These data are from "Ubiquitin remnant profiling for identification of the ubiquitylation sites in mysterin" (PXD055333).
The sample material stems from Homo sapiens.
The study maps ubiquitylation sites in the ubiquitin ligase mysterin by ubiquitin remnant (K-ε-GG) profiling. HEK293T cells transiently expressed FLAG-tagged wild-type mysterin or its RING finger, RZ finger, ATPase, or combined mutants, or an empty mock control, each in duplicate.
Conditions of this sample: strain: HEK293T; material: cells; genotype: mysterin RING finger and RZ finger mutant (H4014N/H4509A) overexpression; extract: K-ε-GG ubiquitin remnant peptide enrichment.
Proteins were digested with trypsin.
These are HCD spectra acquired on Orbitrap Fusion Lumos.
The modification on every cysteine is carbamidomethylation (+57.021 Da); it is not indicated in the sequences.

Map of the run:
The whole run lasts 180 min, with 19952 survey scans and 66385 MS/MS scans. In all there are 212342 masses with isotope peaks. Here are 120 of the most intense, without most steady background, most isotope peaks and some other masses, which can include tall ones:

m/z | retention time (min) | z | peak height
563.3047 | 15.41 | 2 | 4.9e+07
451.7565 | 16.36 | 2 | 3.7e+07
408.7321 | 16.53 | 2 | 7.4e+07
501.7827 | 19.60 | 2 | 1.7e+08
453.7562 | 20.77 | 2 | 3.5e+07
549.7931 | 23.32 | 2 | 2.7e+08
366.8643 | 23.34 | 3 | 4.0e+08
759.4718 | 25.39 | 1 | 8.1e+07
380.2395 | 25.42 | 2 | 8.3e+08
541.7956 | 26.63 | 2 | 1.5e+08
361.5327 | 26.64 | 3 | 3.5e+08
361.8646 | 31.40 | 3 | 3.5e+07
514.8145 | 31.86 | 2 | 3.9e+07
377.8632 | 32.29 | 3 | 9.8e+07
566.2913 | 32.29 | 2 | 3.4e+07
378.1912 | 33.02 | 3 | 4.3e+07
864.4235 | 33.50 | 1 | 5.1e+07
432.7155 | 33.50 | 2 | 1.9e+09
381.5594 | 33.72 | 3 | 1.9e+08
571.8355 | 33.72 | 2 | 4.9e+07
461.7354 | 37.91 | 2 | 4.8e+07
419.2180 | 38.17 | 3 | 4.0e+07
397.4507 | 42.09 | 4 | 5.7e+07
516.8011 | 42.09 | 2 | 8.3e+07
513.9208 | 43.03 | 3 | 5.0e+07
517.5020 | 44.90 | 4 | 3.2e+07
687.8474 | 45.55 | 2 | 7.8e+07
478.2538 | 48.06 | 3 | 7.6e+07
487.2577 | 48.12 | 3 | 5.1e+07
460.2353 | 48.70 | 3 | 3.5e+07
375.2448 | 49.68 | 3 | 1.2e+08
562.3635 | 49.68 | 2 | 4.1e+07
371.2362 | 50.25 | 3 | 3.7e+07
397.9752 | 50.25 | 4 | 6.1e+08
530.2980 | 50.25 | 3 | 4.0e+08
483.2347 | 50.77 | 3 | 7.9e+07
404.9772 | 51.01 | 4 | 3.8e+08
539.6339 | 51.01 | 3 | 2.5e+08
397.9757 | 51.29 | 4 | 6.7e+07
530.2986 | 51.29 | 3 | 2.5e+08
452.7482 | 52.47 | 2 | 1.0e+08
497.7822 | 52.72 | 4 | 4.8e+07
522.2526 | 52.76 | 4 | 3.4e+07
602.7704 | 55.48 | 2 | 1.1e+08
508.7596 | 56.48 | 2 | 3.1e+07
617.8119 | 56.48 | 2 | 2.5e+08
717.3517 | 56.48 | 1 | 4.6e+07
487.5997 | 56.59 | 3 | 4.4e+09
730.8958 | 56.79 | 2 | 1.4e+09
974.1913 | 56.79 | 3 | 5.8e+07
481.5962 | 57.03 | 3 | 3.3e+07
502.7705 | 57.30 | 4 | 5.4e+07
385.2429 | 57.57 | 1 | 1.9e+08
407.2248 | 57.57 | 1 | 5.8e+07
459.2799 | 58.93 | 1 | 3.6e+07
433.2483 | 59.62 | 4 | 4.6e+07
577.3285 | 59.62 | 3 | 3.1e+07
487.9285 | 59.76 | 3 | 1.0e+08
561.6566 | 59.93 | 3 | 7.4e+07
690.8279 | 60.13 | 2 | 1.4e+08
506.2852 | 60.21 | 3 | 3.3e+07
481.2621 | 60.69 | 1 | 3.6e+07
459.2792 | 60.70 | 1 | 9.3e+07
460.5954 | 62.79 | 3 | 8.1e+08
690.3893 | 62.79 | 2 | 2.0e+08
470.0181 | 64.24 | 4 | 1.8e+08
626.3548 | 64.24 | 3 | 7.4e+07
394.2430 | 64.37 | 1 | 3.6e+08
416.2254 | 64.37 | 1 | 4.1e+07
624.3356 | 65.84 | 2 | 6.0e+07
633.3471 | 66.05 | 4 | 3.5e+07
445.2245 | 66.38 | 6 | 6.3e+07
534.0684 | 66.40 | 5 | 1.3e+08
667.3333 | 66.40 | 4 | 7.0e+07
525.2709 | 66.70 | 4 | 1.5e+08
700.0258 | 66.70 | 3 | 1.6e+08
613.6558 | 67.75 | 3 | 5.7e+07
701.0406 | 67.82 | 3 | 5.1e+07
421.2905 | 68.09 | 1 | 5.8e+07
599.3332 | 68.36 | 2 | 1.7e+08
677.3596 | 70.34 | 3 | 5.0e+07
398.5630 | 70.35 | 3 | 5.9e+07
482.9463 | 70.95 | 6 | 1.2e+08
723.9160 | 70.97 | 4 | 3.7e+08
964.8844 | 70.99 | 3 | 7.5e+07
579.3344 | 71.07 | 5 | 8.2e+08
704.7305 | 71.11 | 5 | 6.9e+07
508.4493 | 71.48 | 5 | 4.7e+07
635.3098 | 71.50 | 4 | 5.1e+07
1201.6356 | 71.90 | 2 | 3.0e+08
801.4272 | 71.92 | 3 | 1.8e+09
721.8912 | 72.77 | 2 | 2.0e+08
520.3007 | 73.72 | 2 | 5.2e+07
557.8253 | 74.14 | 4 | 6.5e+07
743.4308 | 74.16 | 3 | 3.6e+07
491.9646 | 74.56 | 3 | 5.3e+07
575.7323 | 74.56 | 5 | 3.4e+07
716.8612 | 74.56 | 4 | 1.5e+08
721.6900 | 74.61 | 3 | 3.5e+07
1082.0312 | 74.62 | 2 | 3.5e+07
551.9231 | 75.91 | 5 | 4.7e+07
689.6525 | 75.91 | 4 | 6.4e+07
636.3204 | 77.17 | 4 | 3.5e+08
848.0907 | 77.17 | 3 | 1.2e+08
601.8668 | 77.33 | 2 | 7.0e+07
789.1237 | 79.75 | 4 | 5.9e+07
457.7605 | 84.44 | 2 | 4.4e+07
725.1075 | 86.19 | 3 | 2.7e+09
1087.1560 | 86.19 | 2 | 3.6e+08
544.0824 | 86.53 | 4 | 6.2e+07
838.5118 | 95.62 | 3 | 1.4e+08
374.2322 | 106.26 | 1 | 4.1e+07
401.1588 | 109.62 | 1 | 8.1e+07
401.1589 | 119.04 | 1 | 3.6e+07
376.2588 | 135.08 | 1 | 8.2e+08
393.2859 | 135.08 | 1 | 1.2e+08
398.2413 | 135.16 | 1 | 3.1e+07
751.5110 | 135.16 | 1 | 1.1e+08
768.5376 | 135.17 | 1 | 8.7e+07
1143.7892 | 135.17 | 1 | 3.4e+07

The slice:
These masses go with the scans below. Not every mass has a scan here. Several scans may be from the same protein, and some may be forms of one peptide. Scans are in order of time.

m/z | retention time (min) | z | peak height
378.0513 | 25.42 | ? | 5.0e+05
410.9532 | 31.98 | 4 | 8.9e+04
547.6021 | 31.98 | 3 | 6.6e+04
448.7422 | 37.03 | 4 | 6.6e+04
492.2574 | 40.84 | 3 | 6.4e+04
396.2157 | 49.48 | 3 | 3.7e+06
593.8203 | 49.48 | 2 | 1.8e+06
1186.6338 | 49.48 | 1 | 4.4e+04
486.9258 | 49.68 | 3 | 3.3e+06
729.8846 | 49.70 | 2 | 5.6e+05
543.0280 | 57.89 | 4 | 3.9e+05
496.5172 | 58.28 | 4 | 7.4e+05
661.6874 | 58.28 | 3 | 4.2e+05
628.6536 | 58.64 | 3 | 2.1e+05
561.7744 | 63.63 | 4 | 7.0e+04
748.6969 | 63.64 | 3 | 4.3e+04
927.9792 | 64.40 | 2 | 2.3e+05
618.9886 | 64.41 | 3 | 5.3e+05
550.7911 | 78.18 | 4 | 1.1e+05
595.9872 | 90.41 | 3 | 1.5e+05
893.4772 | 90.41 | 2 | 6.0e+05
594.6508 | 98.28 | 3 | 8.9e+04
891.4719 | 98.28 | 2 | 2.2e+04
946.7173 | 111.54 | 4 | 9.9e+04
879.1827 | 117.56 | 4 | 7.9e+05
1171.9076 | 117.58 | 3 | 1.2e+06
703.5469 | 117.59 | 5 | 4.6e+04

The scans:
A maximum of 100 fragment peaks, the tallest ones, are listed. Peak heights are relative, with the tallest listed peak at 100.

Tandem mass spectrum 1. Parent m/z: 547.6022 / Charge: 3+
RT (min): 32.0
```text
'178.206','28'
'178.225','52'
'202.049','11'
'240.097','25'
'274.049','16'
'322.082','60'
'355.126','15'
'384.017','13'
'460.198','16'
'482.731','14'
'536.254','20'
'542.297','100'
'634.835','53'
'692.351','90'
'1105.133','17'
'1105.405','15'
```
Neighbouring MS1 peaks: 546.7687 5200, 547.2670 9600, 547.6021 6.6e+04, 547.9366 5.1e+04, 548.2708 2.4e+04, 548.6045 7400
Best hit: EQDGQGMK(+114.04)QRPPR
Confidence: 90%
Identified fragments:
| m/z | ion |
|---|---|
| 542.297 | y8++ |
| 634.835 | y10++ |
| 692.351 | y11++ |
| 240.097 | b2-H2O |
| 355.126 | b3-H2O |

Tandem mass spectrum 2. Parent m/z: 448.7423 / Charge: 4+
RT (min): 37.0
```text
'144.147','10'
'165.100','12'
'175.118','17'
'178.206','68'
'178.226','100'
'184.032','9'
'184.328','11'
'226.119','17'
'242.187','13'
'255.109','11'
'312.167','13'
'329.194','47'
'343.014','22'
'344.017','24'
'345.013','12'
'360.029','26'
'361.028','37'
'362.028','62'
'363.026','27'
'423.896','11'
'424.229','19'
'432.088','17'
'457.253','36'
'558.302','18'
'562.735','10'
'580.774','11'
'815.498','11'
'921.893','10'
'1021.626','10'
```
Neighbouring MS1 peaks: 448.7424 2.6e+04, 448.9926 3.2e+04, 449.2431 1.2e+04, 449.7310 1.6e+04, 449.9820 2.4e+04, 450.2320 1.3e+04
Best hit: KLPK(+114.04)NEPQNATGAPGR
Confidence: 65%
Other candidates: K(+114.04)LPKNEPQNATGAPGR (prob. 25%)
Identified fragments (best match):
| m/z | ion |
|---|---|
| 175.118 | y1 |
| 329.194 | y3 |
| 165.100 | y3++ |
| 457.253 | y5 |
| 558.302 | y6 |
| 242.187 | b2 |
| 312.167 | y3-NH3 |
| 226.119 | internal GAP |

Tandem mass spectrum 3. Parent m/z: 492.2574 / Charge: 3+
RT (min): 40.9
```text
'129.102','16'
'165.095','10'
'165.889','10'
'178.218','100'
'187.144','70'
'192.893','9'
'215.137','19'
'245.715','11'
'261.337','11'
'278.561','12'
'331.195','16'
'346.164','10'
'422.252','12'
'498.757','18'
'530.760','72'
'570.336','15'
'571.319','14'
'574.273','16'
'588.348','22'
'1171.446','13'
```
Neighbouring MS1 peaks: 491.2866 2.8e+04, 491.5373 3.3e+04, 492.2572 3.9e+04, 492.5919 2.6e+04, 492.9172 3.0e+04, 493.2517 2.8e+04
Best hit: TILSPK(+114.04)NM(+15.99)EPSK
Confidence: 90%
Identified fragments:
| m/z | ion |
|---|---|
| 331.195 | y3 |
| 530.760 | y8++ |
| 574.273 | y9++ |
| 215.137 | b2 |
| 129.102 | y1-H2O |
| 498.757 | y8-CH4SO++ |
| 187.144 | a2 |

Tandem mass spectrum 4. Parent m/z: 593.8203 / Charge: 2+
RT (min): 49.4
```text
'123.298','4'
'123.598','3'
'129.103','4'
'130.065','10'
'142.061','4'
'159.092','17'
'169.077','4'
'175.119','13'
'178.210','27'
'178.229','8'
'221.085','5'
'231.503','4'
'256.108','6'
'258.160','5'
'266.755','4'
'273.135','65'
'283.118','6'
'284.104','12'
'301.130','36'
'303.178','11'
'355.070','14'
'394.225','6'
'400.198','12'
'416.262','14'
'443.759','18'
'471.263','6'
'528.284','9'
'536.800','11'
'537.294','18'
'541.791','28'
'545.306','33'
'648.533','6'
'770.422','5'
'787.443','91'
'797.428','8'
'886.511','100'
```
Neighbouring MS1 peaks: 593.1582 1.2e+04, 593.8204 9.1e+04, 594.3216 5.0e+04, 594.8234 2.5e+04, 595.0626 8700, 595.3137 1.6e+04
Best hit: NWVK(+114.04)ELQR
Confidence: 99%
Identified fragments:
| m/z | ion |
|---|---|
| 175.119 | y1 |
| 303.178 | y2 |
| 416.262 | y3 |
| 545.306 | y4 |
| 787.443 | y5 |
| 394.225 | y5++ |
| 886.511 | y6 |
| 443.759 | y6++ |
| 536.800 | y7++ |
| 301.130 | b2 |
| 400.198 | b3 |
| 528.284 | y4-NH3 |
| 770.422 | y5-NH3 |
| 283.118 | b2-H2O |
| 284.104 | b2-NH3 |
| 273.135 | a2 |
| 159.092 | W immonium |

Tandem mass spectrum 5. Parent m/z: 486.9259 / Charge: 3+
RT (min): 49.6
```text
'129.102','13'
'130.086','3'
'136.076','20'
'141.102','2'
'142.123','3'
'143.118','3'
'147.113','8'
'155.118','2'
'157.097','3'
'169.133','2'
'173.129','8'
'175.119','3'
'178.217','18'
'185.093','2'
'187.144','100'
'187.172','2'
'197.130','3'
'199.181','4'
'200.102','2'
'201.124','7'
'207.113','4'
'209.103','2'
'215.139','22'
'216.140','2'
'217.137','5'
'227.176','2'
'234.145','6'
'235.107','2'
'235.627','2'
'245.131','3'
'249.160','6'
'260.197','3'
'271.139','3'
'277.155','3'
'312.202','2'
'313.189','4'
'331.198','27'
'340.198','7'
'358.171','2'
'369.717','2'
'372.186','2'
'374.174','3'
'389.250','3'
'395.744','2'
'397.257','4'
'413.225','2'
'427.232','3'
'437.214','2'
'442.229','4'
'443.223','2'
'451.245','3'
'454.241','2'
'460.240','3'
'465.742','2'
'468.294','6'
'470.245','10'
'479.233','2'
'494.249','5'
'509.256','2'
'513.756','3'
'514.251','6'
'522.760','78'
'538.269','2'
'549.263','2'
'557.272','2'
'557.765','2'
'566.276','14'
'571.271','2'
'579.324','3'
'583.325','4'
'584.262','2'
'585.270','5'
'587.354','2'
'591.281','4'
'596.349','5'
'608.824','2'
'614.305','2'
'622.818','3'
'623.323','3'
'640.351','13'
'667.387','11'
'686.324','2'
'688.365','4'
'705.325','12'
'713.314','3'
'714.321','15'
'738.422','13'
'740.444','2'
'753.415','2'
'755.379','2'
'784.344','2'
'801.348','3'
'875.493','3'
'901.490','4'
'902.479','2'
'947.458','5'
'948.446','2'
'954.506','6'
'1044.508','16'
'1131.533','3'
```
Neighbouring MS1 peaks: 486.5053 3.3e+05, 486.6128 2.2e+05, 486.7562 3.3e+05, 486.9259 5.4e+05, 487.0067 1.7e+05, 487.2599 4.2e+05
Relative to scan 3, this peptide measures about 15.99 Da lighter. Shared peaks include that scan's b2 and y3. Shifted by that mass, divided by the ion's charge: that scan's y8++ to 522.760, y9++ to 566.276.
Best hit: TILSPK(+114.04)NMEPSK
Confidence: 99%
Identified fragments:
| m/z | ion |
|---|---|
| 147.113 | y1 |
| 234.145 | y2 |
| 331.198 | y3 |
| 460.240 | y4 |
| 591.281 | y5 |
| 705.325 | y6 |
| 947.458 | y7 |
| 1044.508 | y8 |
| 522.760 | y8++ |
| 566.276 | y9++ |
| 622.818 | y10++ |
| 215.139 | b2 |
| 129.102 | y1-H2O |
| 130.086 | y1-NH3 |
| 313.189 | y3-H2O |
| 157.097 | y3-H2O++ |
| 442.229 | y4-H2O |
| 513.756 | y8-H2O++ |
| 514.251 | y8-NH3++ |
| 557.272 | y9-H2O++ |
| 557.765 | y9-NH3++ |
| 614.305 | y10-NH3++ |
| 197.130 | b2-H2O |
| 187.144 | a2 |
| 173.129 | internal LS-CO |
| 185.093 | internal SP |
| 199.181 | internal IL-CO |
| 201.124 | internal LS |
| 227.176 | internal IL |
| 312.202 | internal PK(+114.04)-CO |
| 340.198 | internal PK(+114.04) |
| 427.232 | internal SPK(+114.04) |
| 454.241 | internal PK(+114.04)N |
| 714.321 | internal PK(+114.04)NME |
| 216.140 | b2 isotope |
| 623.323 | y10++ isotope |

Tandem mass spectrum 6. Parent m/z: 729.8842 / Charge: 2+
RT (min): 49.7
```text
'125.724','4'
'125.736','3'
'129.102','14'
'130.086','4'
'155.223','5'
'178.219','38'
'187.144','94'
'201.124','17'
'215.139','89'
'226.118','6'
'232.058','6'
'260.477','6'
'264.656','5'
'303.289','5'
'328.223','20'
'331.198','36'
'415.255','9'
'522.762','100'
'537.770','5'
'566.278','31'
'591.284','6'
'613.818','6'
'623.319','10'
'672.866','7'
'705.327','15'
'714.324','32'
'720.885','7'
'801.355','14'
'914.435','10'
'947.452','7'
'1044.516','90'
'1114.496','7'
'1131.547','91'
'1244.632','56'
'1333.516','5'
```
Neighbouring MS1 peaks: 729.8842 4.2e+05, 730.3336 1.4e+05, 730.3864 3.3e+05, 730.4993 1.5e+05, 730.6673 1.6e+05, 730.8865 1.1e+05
Same neutral mass as scan 5, at another charge and at about the same time. Recurring here: that scan's b2, y3, y5, y6, y8, y8++ and y9++.
Best hit: TILSPK(+114.04)NMEPSK
Confidence: 99%
Identified fragments:
| m/z | ion |
|---|---|
| 331.198 | y3 |
| 591.284 | y5 |
| 705.327 | y6 |
| 1044.516 | y8 |
| 522.762 | y8++ |
| 1131.547 | y9 |
| 566.278 | y9++ |
| 1244.632 | y10 |
| 215.139 | b2 |
| 328.223 | b3 |
| 415.255 | b4 |
| 129.102 | y1-H2O |
| 130.086 | y1-NH3 |
| 613.818 | y10-H2O++ |
| 187.144 | a2 |
| 720.885 | precursor-H2O++ |
| 201.124 | internal LS |
| 714.324 | internal PK(+114.04)NME |

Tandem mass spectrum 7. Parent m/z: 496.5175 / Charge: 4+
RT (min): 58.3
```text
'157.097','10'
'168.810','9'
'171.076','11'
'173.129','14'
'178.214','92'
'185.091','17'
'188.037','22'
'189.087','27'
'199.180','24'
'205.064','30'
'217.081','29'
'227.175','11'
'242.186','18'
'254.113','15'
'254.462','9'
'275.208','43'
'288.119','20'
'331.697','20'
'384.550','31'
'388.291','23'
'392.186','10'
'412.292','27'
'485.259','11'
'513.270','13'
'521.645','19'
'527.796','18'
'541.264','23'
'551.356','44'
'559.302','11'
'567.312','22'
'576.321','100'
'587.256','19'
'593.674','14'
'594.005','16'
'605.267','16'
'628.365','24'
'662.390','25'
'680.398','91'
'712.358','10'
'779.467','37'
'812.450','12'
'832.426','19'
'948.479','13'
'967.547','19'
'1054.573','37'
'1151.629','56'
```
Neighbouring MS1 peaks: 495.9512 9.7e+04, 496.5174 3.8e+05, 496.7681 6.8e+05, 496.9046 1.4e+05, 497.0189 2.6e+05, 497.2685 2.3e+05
Best hit: GM(+15.99)SEALKVPSSTVEYLKK
Confidence: 99%
Identified fragments:
| m/z | ion |
|---|---|
| 275.208 | y2 |
| 388.291 | y3 |
| 551.356 | y4 |
| 680.398 | y5 |
| 779.467 | y6 |
| 967.547 | y8 |
| 1054.573 | y9 |
| 527.796 | y9++ |
| 1151.629 | y10 |
| 576.321 | y10++ |
| 384.550 | y10+++ |
| 521.645 | y14+++ |
| 593.674 | y16+++ |
| 205.064 | b2 |
| 605.267 | b6 |
| 832.426 | b8 |
| 662.390 | y5-H2O |
| 331.697 | y5-H2O++ |
| 567.312 | y10-H2O++ |
| 541.264 | b6-CH4SO |
| 587.256 | b6-H2O |
| 157.097 | internal PS-CO |
| 171.076 | internal ST-H2O |
| 185.091 | internal PS |
| 189.087 | internal ST |
| 217.081 | internal SE |
| 242.186 | internal LK |
| 288.119 | internal SEA |
| 412.292 | internal ALKV |
| 594.005 | y16+++ isotope |

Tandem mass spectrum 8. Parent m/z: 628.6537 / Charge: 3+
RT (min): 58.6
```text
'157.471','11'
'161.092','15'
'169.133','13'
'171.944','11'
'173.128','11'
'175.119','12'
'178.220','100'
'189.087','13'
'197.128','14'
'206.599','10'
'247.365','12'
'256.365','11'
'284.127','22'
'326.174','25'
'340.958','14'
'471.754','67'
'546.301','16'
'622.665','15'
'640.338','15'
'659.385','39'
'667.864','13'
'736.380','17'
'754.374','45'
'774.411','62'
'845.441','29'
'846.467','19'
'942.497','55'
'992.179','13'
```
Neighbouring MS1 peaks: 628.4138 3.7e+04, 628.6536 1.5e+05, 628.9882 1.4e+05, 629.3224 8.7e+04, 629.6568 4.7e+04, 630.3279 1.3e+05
Best hit: TSPVEGLSGNPADLEK(+114.04)R
Confidence: 90%
Identified fragments:
| m/z | ion |
|---|---|
| 175.119 | y1 |
| 546.301 | y3 |
| 659.385 | y4 |
| 774.411 | y5 |
| 845.441 | y6 |
| 942.497 | y7 |
| 471.754 | y7++ |
| 189.087 | b2 |
| 161.092 | a2 |
| 169.133 | internal PV-CO |
| 197.128 | internal PV |

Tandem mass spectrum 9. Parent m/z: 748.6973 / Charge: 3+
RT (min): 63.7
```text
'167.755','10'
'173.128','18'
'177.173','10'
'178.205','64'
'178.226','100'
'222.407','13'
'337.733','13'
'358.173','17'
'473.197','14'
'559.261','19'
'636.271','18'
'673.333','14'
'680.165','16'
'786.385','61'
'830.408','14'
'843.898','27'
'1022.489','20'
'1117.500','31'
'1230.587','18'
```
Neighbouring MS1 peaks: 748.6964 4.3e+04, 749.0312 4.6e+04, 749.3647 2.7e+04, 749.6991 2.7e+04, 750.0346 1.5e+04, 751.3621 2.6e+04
Best hit: SLDK(+114.04)DPMLLSGTHVMEGSGR
Confidence: 90%
Identified fragments:
| m/z | ion |
|---|---|
| 636.271 | y6 |
| 1117.500 | y11 |
| 559.261 | y11++ |
| 1230.587 | y12 |
| 786.385 | y15++ |
| 843.898 | y16++ |
| 1022.489 | y18++ |
| 173.128 | a2 |
| 358.173 | internal DK(+114.04) |
| 473.197 | internal DK(+114.04)D |

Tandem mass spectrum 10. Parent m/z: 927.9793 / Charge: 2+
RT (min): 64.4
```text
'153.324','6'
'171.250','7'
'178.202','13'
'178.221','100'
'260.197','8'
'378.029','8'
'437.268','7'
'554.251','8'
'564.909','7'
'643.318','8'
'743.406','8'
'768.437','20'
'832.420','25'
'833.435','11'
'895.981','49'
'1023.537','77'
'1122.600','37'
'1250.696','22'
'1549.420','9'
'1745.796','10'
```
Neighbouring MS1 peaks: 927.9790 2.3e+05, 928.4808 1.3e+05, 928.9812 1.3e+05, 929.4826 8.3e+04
Relative to scan 7, the neutral mass is about 128.10 Da lighter. Shared peaks include that scan's b8. Shifted by that mass: scan 7's y3 to 260.197 (y2 here), y10 to 1023.537 (y9 here).
Best hit: GM(+15.99)SEALKVPSSTVEYLK
Confidence: 90%
Identified fragments:
| m/z | ion |
|---|---|
| 260.197 | y2 |
| 1023.537 | y9 |
| 1122.600 | y10 |
| 1250.696 | y11 |
| 832.420 | b8 |
| 895.981 | precursor-CH4SO++ |

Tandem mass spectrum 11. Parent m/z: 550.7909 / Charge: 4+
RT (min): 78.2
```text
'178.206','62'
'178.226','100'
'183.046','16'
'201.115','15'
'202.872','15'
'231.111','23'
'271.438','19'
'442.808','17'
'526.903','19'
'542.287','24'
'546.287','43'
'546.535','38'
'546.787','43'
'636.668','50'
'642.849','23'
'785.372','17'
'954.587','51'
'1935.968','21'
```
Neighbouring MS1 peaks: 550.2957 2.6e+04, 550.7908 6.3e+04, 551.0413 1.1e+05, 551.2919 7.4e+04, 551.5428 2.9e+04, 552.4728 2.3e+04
Best hit: unknown

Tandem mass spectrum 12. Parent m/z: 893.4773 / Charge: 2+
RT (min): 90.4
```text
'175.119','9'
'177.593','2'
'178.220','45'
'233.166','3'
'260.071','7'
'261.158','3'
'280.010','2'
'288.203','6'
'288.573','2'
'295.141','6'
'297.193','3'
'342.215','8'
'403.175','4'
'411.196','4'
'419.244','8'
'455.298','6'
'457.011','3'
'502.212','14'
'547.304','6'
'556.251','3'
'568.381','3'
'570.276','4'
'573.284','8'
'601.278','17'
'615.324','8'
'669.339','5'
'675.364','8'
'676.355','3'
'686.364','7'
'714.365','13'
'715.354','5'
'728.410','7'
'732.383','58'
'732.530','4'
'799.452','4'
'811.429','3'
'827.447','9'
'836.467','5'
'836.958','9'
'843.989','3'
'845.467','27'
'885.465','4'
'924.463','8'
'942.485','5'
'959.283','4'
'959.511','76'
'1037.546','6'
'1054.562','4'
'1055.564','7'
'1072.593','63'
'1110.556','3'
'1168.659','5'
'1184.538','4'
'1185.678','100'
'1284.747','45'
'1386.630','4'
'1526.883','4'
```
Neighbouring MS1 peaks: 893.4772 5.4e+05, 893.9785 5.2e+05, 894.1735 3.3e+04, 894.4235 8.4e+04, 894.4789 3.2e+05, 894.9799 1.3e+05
Best hit: (+42.01)-GCK(+114.04)VLLNIGQQMLR
Confidence: 99%
Identified fragments:
| m/z | ion |
|---|---|
| 175.119 | y1 |
| 288.203 | y2 |
| 419.244 | y3 |
| 547.304 | y4 |
| 675.364 | y5 |
| 732.383 | y6 |
| 845.467 | y7 |
| 959.511 | y8 |
| 1072.593 | y9 |
| 1185.678 | y10 |
| 1284.747 | y11 |
| 1526.883 | y12 |
| 260.071 | b2 |
| 502.212 | b3 |
| 601.278 | b4 |
| 714.365 | b5 |
| 827.447 | b6 |
| 1054.562 | b8 |
| 715.354 | y6-NH3 |
| 942.485 | y8-NH3 |
| 1055.564 | y9-NH3 |
| 1168.659 | y10-NH3 |
| 924.463 | b7-NH3 |
| 1037.546 | b8-NH3 |
| 573.284 | a4 |
| 686.364 | a5 |
| 799.452 | a6 |
| 342.215 | internal K(+114.04)V |
| 403.175 | internal CK(+114.04) |
| 455.298 | internal K(+114.04)VL |
| 568.381 | internal K(+114.04)VLL |

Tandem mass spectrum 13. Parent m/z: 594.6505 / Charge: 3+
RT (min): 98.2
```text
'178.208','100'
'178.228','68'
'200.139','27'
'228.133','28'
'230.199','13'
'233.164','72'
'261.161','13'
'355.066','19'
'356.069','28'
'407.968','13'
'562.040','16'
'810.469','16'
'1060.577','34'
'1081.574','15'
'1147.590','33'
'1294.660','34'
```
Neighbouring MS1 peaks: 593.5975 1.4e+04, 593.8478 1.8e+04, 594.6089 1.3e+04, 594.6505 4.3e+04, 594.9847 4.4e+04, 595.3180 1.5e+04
Best hit: FLNIFSSYLNLHWK
Confidence: 90%
Identified fragments:
| m/z | ion |
|---|---|
| 810.469 | y6 |
| 1060.577 | y8 |
| 1147.590 | y9 |
| 1294.660 | y10 |
| 261.161 | b2 |
| 233.164 | a2 |

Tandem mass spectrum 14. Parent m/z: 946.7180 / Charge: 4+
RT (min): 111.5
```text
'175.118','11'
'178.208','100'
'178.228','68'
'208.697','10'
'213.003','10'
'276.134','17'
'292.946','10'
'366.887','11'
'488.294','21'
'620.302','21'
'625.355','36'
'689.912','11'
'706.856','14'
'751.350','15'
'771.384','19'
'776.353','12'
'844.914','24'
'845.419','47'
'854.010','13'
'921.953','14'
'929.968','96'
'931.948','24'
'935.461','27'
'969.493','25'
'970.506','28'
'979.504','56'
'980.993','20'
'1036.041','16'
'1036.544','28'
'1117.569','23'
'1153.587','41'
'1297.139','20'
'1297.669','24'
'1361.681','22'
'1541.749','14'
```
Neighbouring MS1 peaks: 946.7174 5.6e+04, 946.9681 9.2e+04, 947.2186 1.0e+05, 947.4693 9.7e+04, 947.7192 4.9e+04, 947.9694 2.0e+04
Best hit: FQSSAVMALQEASEAYLVGLFEDTNLCAIHAK(+114.04)R
Confidence: 99%
Identified fragments:
| m/z | ion |
|---|---|
| 175.118 | y1 |
| 488.294 | y3 |
| 625.355 | y4 |
| 969.493 | y7 |
| 1297.669 | y10 |
| 706.856 | y11++ |
| 1541.749 | y12 |
| 771.384 | y12++ |
| 844.914 | y13++ |
| 929.968 | y15++ |
| 979.504 | y16++ |
| 1036.041 | y17++ |
| 1117.569 | y18++ |
| 276.134 | b2 |
| 620.302 | b6 |
| 751.350 | b7 |
| 935.461 | b9 |
| 970.506 | y16-H2O++ |
| 845.419 | y13++ isotope |
| 1036.544 | y17++ isotope |

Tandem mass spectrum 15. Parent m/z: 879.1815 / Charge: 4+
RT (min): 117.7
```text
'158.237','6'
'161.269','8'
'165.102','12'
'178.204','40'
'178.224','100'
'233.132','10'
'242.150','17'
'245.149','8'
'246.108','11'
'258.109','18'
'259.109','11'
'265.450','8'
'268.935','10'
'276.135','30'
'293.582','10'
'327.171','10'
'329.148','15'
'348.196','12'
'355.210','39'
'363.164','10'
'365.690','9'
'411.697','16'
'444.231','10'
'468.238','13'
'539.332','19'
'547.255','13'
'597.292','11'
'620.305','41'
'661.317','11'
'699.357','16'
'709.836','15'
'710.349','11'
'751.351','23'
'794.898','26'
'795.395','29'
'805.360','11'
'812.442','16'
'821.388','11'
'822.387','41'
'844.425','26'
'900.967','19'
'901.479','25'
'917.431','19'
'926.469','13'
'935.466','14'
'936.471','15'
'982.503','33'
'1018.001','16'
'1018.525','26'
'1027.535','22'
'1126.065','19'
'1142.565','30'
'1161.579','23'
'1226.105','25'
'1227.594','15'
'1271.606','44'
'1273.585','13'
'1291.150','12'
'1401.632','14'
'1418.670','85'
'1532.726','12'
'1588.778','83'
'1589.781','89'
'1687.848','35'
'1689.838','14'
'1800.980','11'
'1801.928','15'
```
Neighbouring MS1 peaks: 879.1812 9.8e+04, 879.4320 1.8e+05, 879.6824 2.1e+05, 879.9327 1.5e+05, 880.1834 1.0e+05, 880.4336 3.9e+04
Compared with scan 14, the neutral mass is about 270.15 Da lighter. Shared peaks include that scan's b2, b6, b7 and b9. Shifted by that mass, divided by the ion's charge: that scan's y4 to 355.210 (y3 here), y7 to 699.357 (y6 here), y10 to 1027.535 (y9 here), y12 to 1271.606 (y11 here), y13++ to 709.836 (y12++ here).
Best hit: FQSSAVMALQEASEAYLVGLFEDTNLCAIHAK
Confidence: 99%
Identified fragments:
| m/z | ion |
|---|---|
| 355.210 | y3 |
| 539.332 | y5 |
| 699.357 | y6 |
| 812.442 | y7 |
| 1027.535 | y9 |
| 1142.565 | y10 |
| 1271.606 | y11 |
| 1418.670 | y12 |
| 709.836 | y12++ |
| 1588.778 | y14 |
| 794.898 | y14++ |
| 1687.848 | y15 |
| 844.425 | y15++ |
| 900.967 | y16++ |
| 982.503 | y17++ |
| 1018.001 | y18++ |
| 1126.065 | y20++ |
| 1161.579 | y21++ |
| 1226.105 | y22++ |
| 276.135 | b2 |
| 363.164 | b3 |
| 620.305 | b6 |
| 751.351 | b7 |
| 822.387 | b8 |
| 935.466 | b9 |
| 1401.632 | y12-NH3 |
| 259.109 | b2-NH3 |
| 805.360 | b8-NH3 |
| 1532.726 | b15-H2O |
| 242.150 | internal LQ |
| 246.108 | internal SSA |
| 258.109 | internal QE |
| 329.148 | internal QEA |
| 444.231 | internal MALQ |
| 795.395 | y14++ isotope |
| 936.471 | b9 isotope |
| 1589.781 | y14 isotope |

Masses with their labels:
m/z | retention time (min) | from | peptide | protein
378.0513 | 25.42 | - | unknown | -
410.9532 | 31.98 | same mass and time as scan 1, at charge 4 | EQDGQGMK(+114.04)QRPPR | UNC93B1
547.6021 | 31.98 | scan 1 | EQDGQGMK(+114.04)QRPPR | UNC93B1
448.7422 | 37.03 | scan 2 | KLPK(+114.04)NEPQNATGAPGR (site uncertain) | RAB5C
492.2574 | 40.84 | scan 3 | TILSPK(+114.04)NM(+15.99)EPSK | SLC7A1
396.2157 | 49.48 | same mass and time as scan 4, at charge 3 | NWVK(+114.04)ELQR | RAB5C (or a close relative)
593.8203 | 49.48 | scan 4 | NWVK(+114.04)ELQR | RAB5C (or a close relative)
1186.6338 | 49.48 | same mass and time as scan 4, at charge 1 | NWVK(+114.04)ELQR | RAB5C (or a close relative)
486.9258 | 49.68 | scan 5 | TILSPK(+114.04)NMEPSK | SLC7A1
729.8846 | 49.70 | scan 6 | TILSPK(+114.04)NMEPSK | SLC7A1
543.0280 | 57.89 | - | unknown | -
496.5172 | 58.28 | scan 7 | GM(+15.99)SEALKVPSSTVEYLKK | AAMDC
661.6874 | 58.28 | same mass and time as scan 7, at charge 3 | GM(+15.99)SEALKVPSSTVEYLKK | AAMDC
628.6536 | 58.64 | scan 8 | TSPVEGLSGNPADLEK(+114.04)R | ATP2B4
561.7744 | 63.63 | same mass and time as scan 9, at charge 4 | SLDK(+114.04)DPMLLSGTHVMEGSGR | ATP2B4
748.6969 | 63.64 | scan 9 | SLDK(+114.04)DPMLLSGTHVMEGSGR | ATP2B4
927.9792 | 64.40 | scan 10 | GM(+15.99)SEALKVPSSTVEYLK | AAMDC
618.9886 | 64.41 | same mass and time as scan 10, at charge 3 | GM(+15.99)SEALKVPSSTVEYLK | AAMDC
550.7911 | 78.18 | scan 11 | unknown | -
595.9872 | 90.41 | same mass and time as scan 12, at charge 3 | (+42.01)-GCK(+114.04)VLLNIGQQMLR | SLC7A1
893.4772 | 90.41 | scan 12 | (+42.01)-GCK(+114.04)VLLNIGQQMLR | SLC7A1
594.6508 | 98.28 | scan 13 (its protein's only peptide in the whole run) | FLNIFSSYLNLHWK | FASTKD5 (rests on one peptide)
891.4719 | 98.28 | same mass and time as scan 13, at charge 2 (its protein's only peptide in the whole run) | FLNIFSSYLNLHWK | FASTKD5 (rests on one peptide)
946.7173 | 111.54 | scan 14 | FQSSAVMALQEASEAYLVGLFEDTNLCAIHAK(+114.04)R | H3C15
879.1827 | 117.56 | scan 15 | FQSSAVMALQEASEAYLVGLFEDTNLCAIHAK | H3C15
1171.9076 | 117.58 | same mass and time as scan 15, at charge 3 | FQSSAVMALQEASEAYLVGLFEDTNLCAIHAK | H3C15
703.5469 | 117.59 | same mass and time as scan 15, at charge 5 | FQSSAVMALQEASEAYLVGLFEDTNLCAIHAK | H3C15

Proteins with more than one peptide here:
- Scans 2 and 4: 2 peptides of Ras-related protein Rab-5C (RAB5C, P51148). These scans cover residues 114-121 and 181-196 of its 216 residues. 1 of the peptides could also come from a close relative.
- Scans 3, 5, 6 and 12: 2 peptides of High affinity cationic amino acid transporter 1 (SLC7A1, P30825). These scans cover residues 2-15 and 479-490 of its 629 residues.
- Scans 7 and 10: 2 peptides of Mth938 domain-containing protein (AAMDC, Q9H7C9). These scans cover residues 70-87 of its 122 residues.
- Scans 8 and 9: 2 peptides of Plasma membrane calcium-transporting ATPase 4 (ATP2B4, P23634). These scans cover residues 60-76 and 249-268 of its 1241 residues.
- Scans 14 and 15: 2 peptides of Histone H3.2 (H3C15, Q71DI3). These scans cover residues 85-117 of its 136 residues.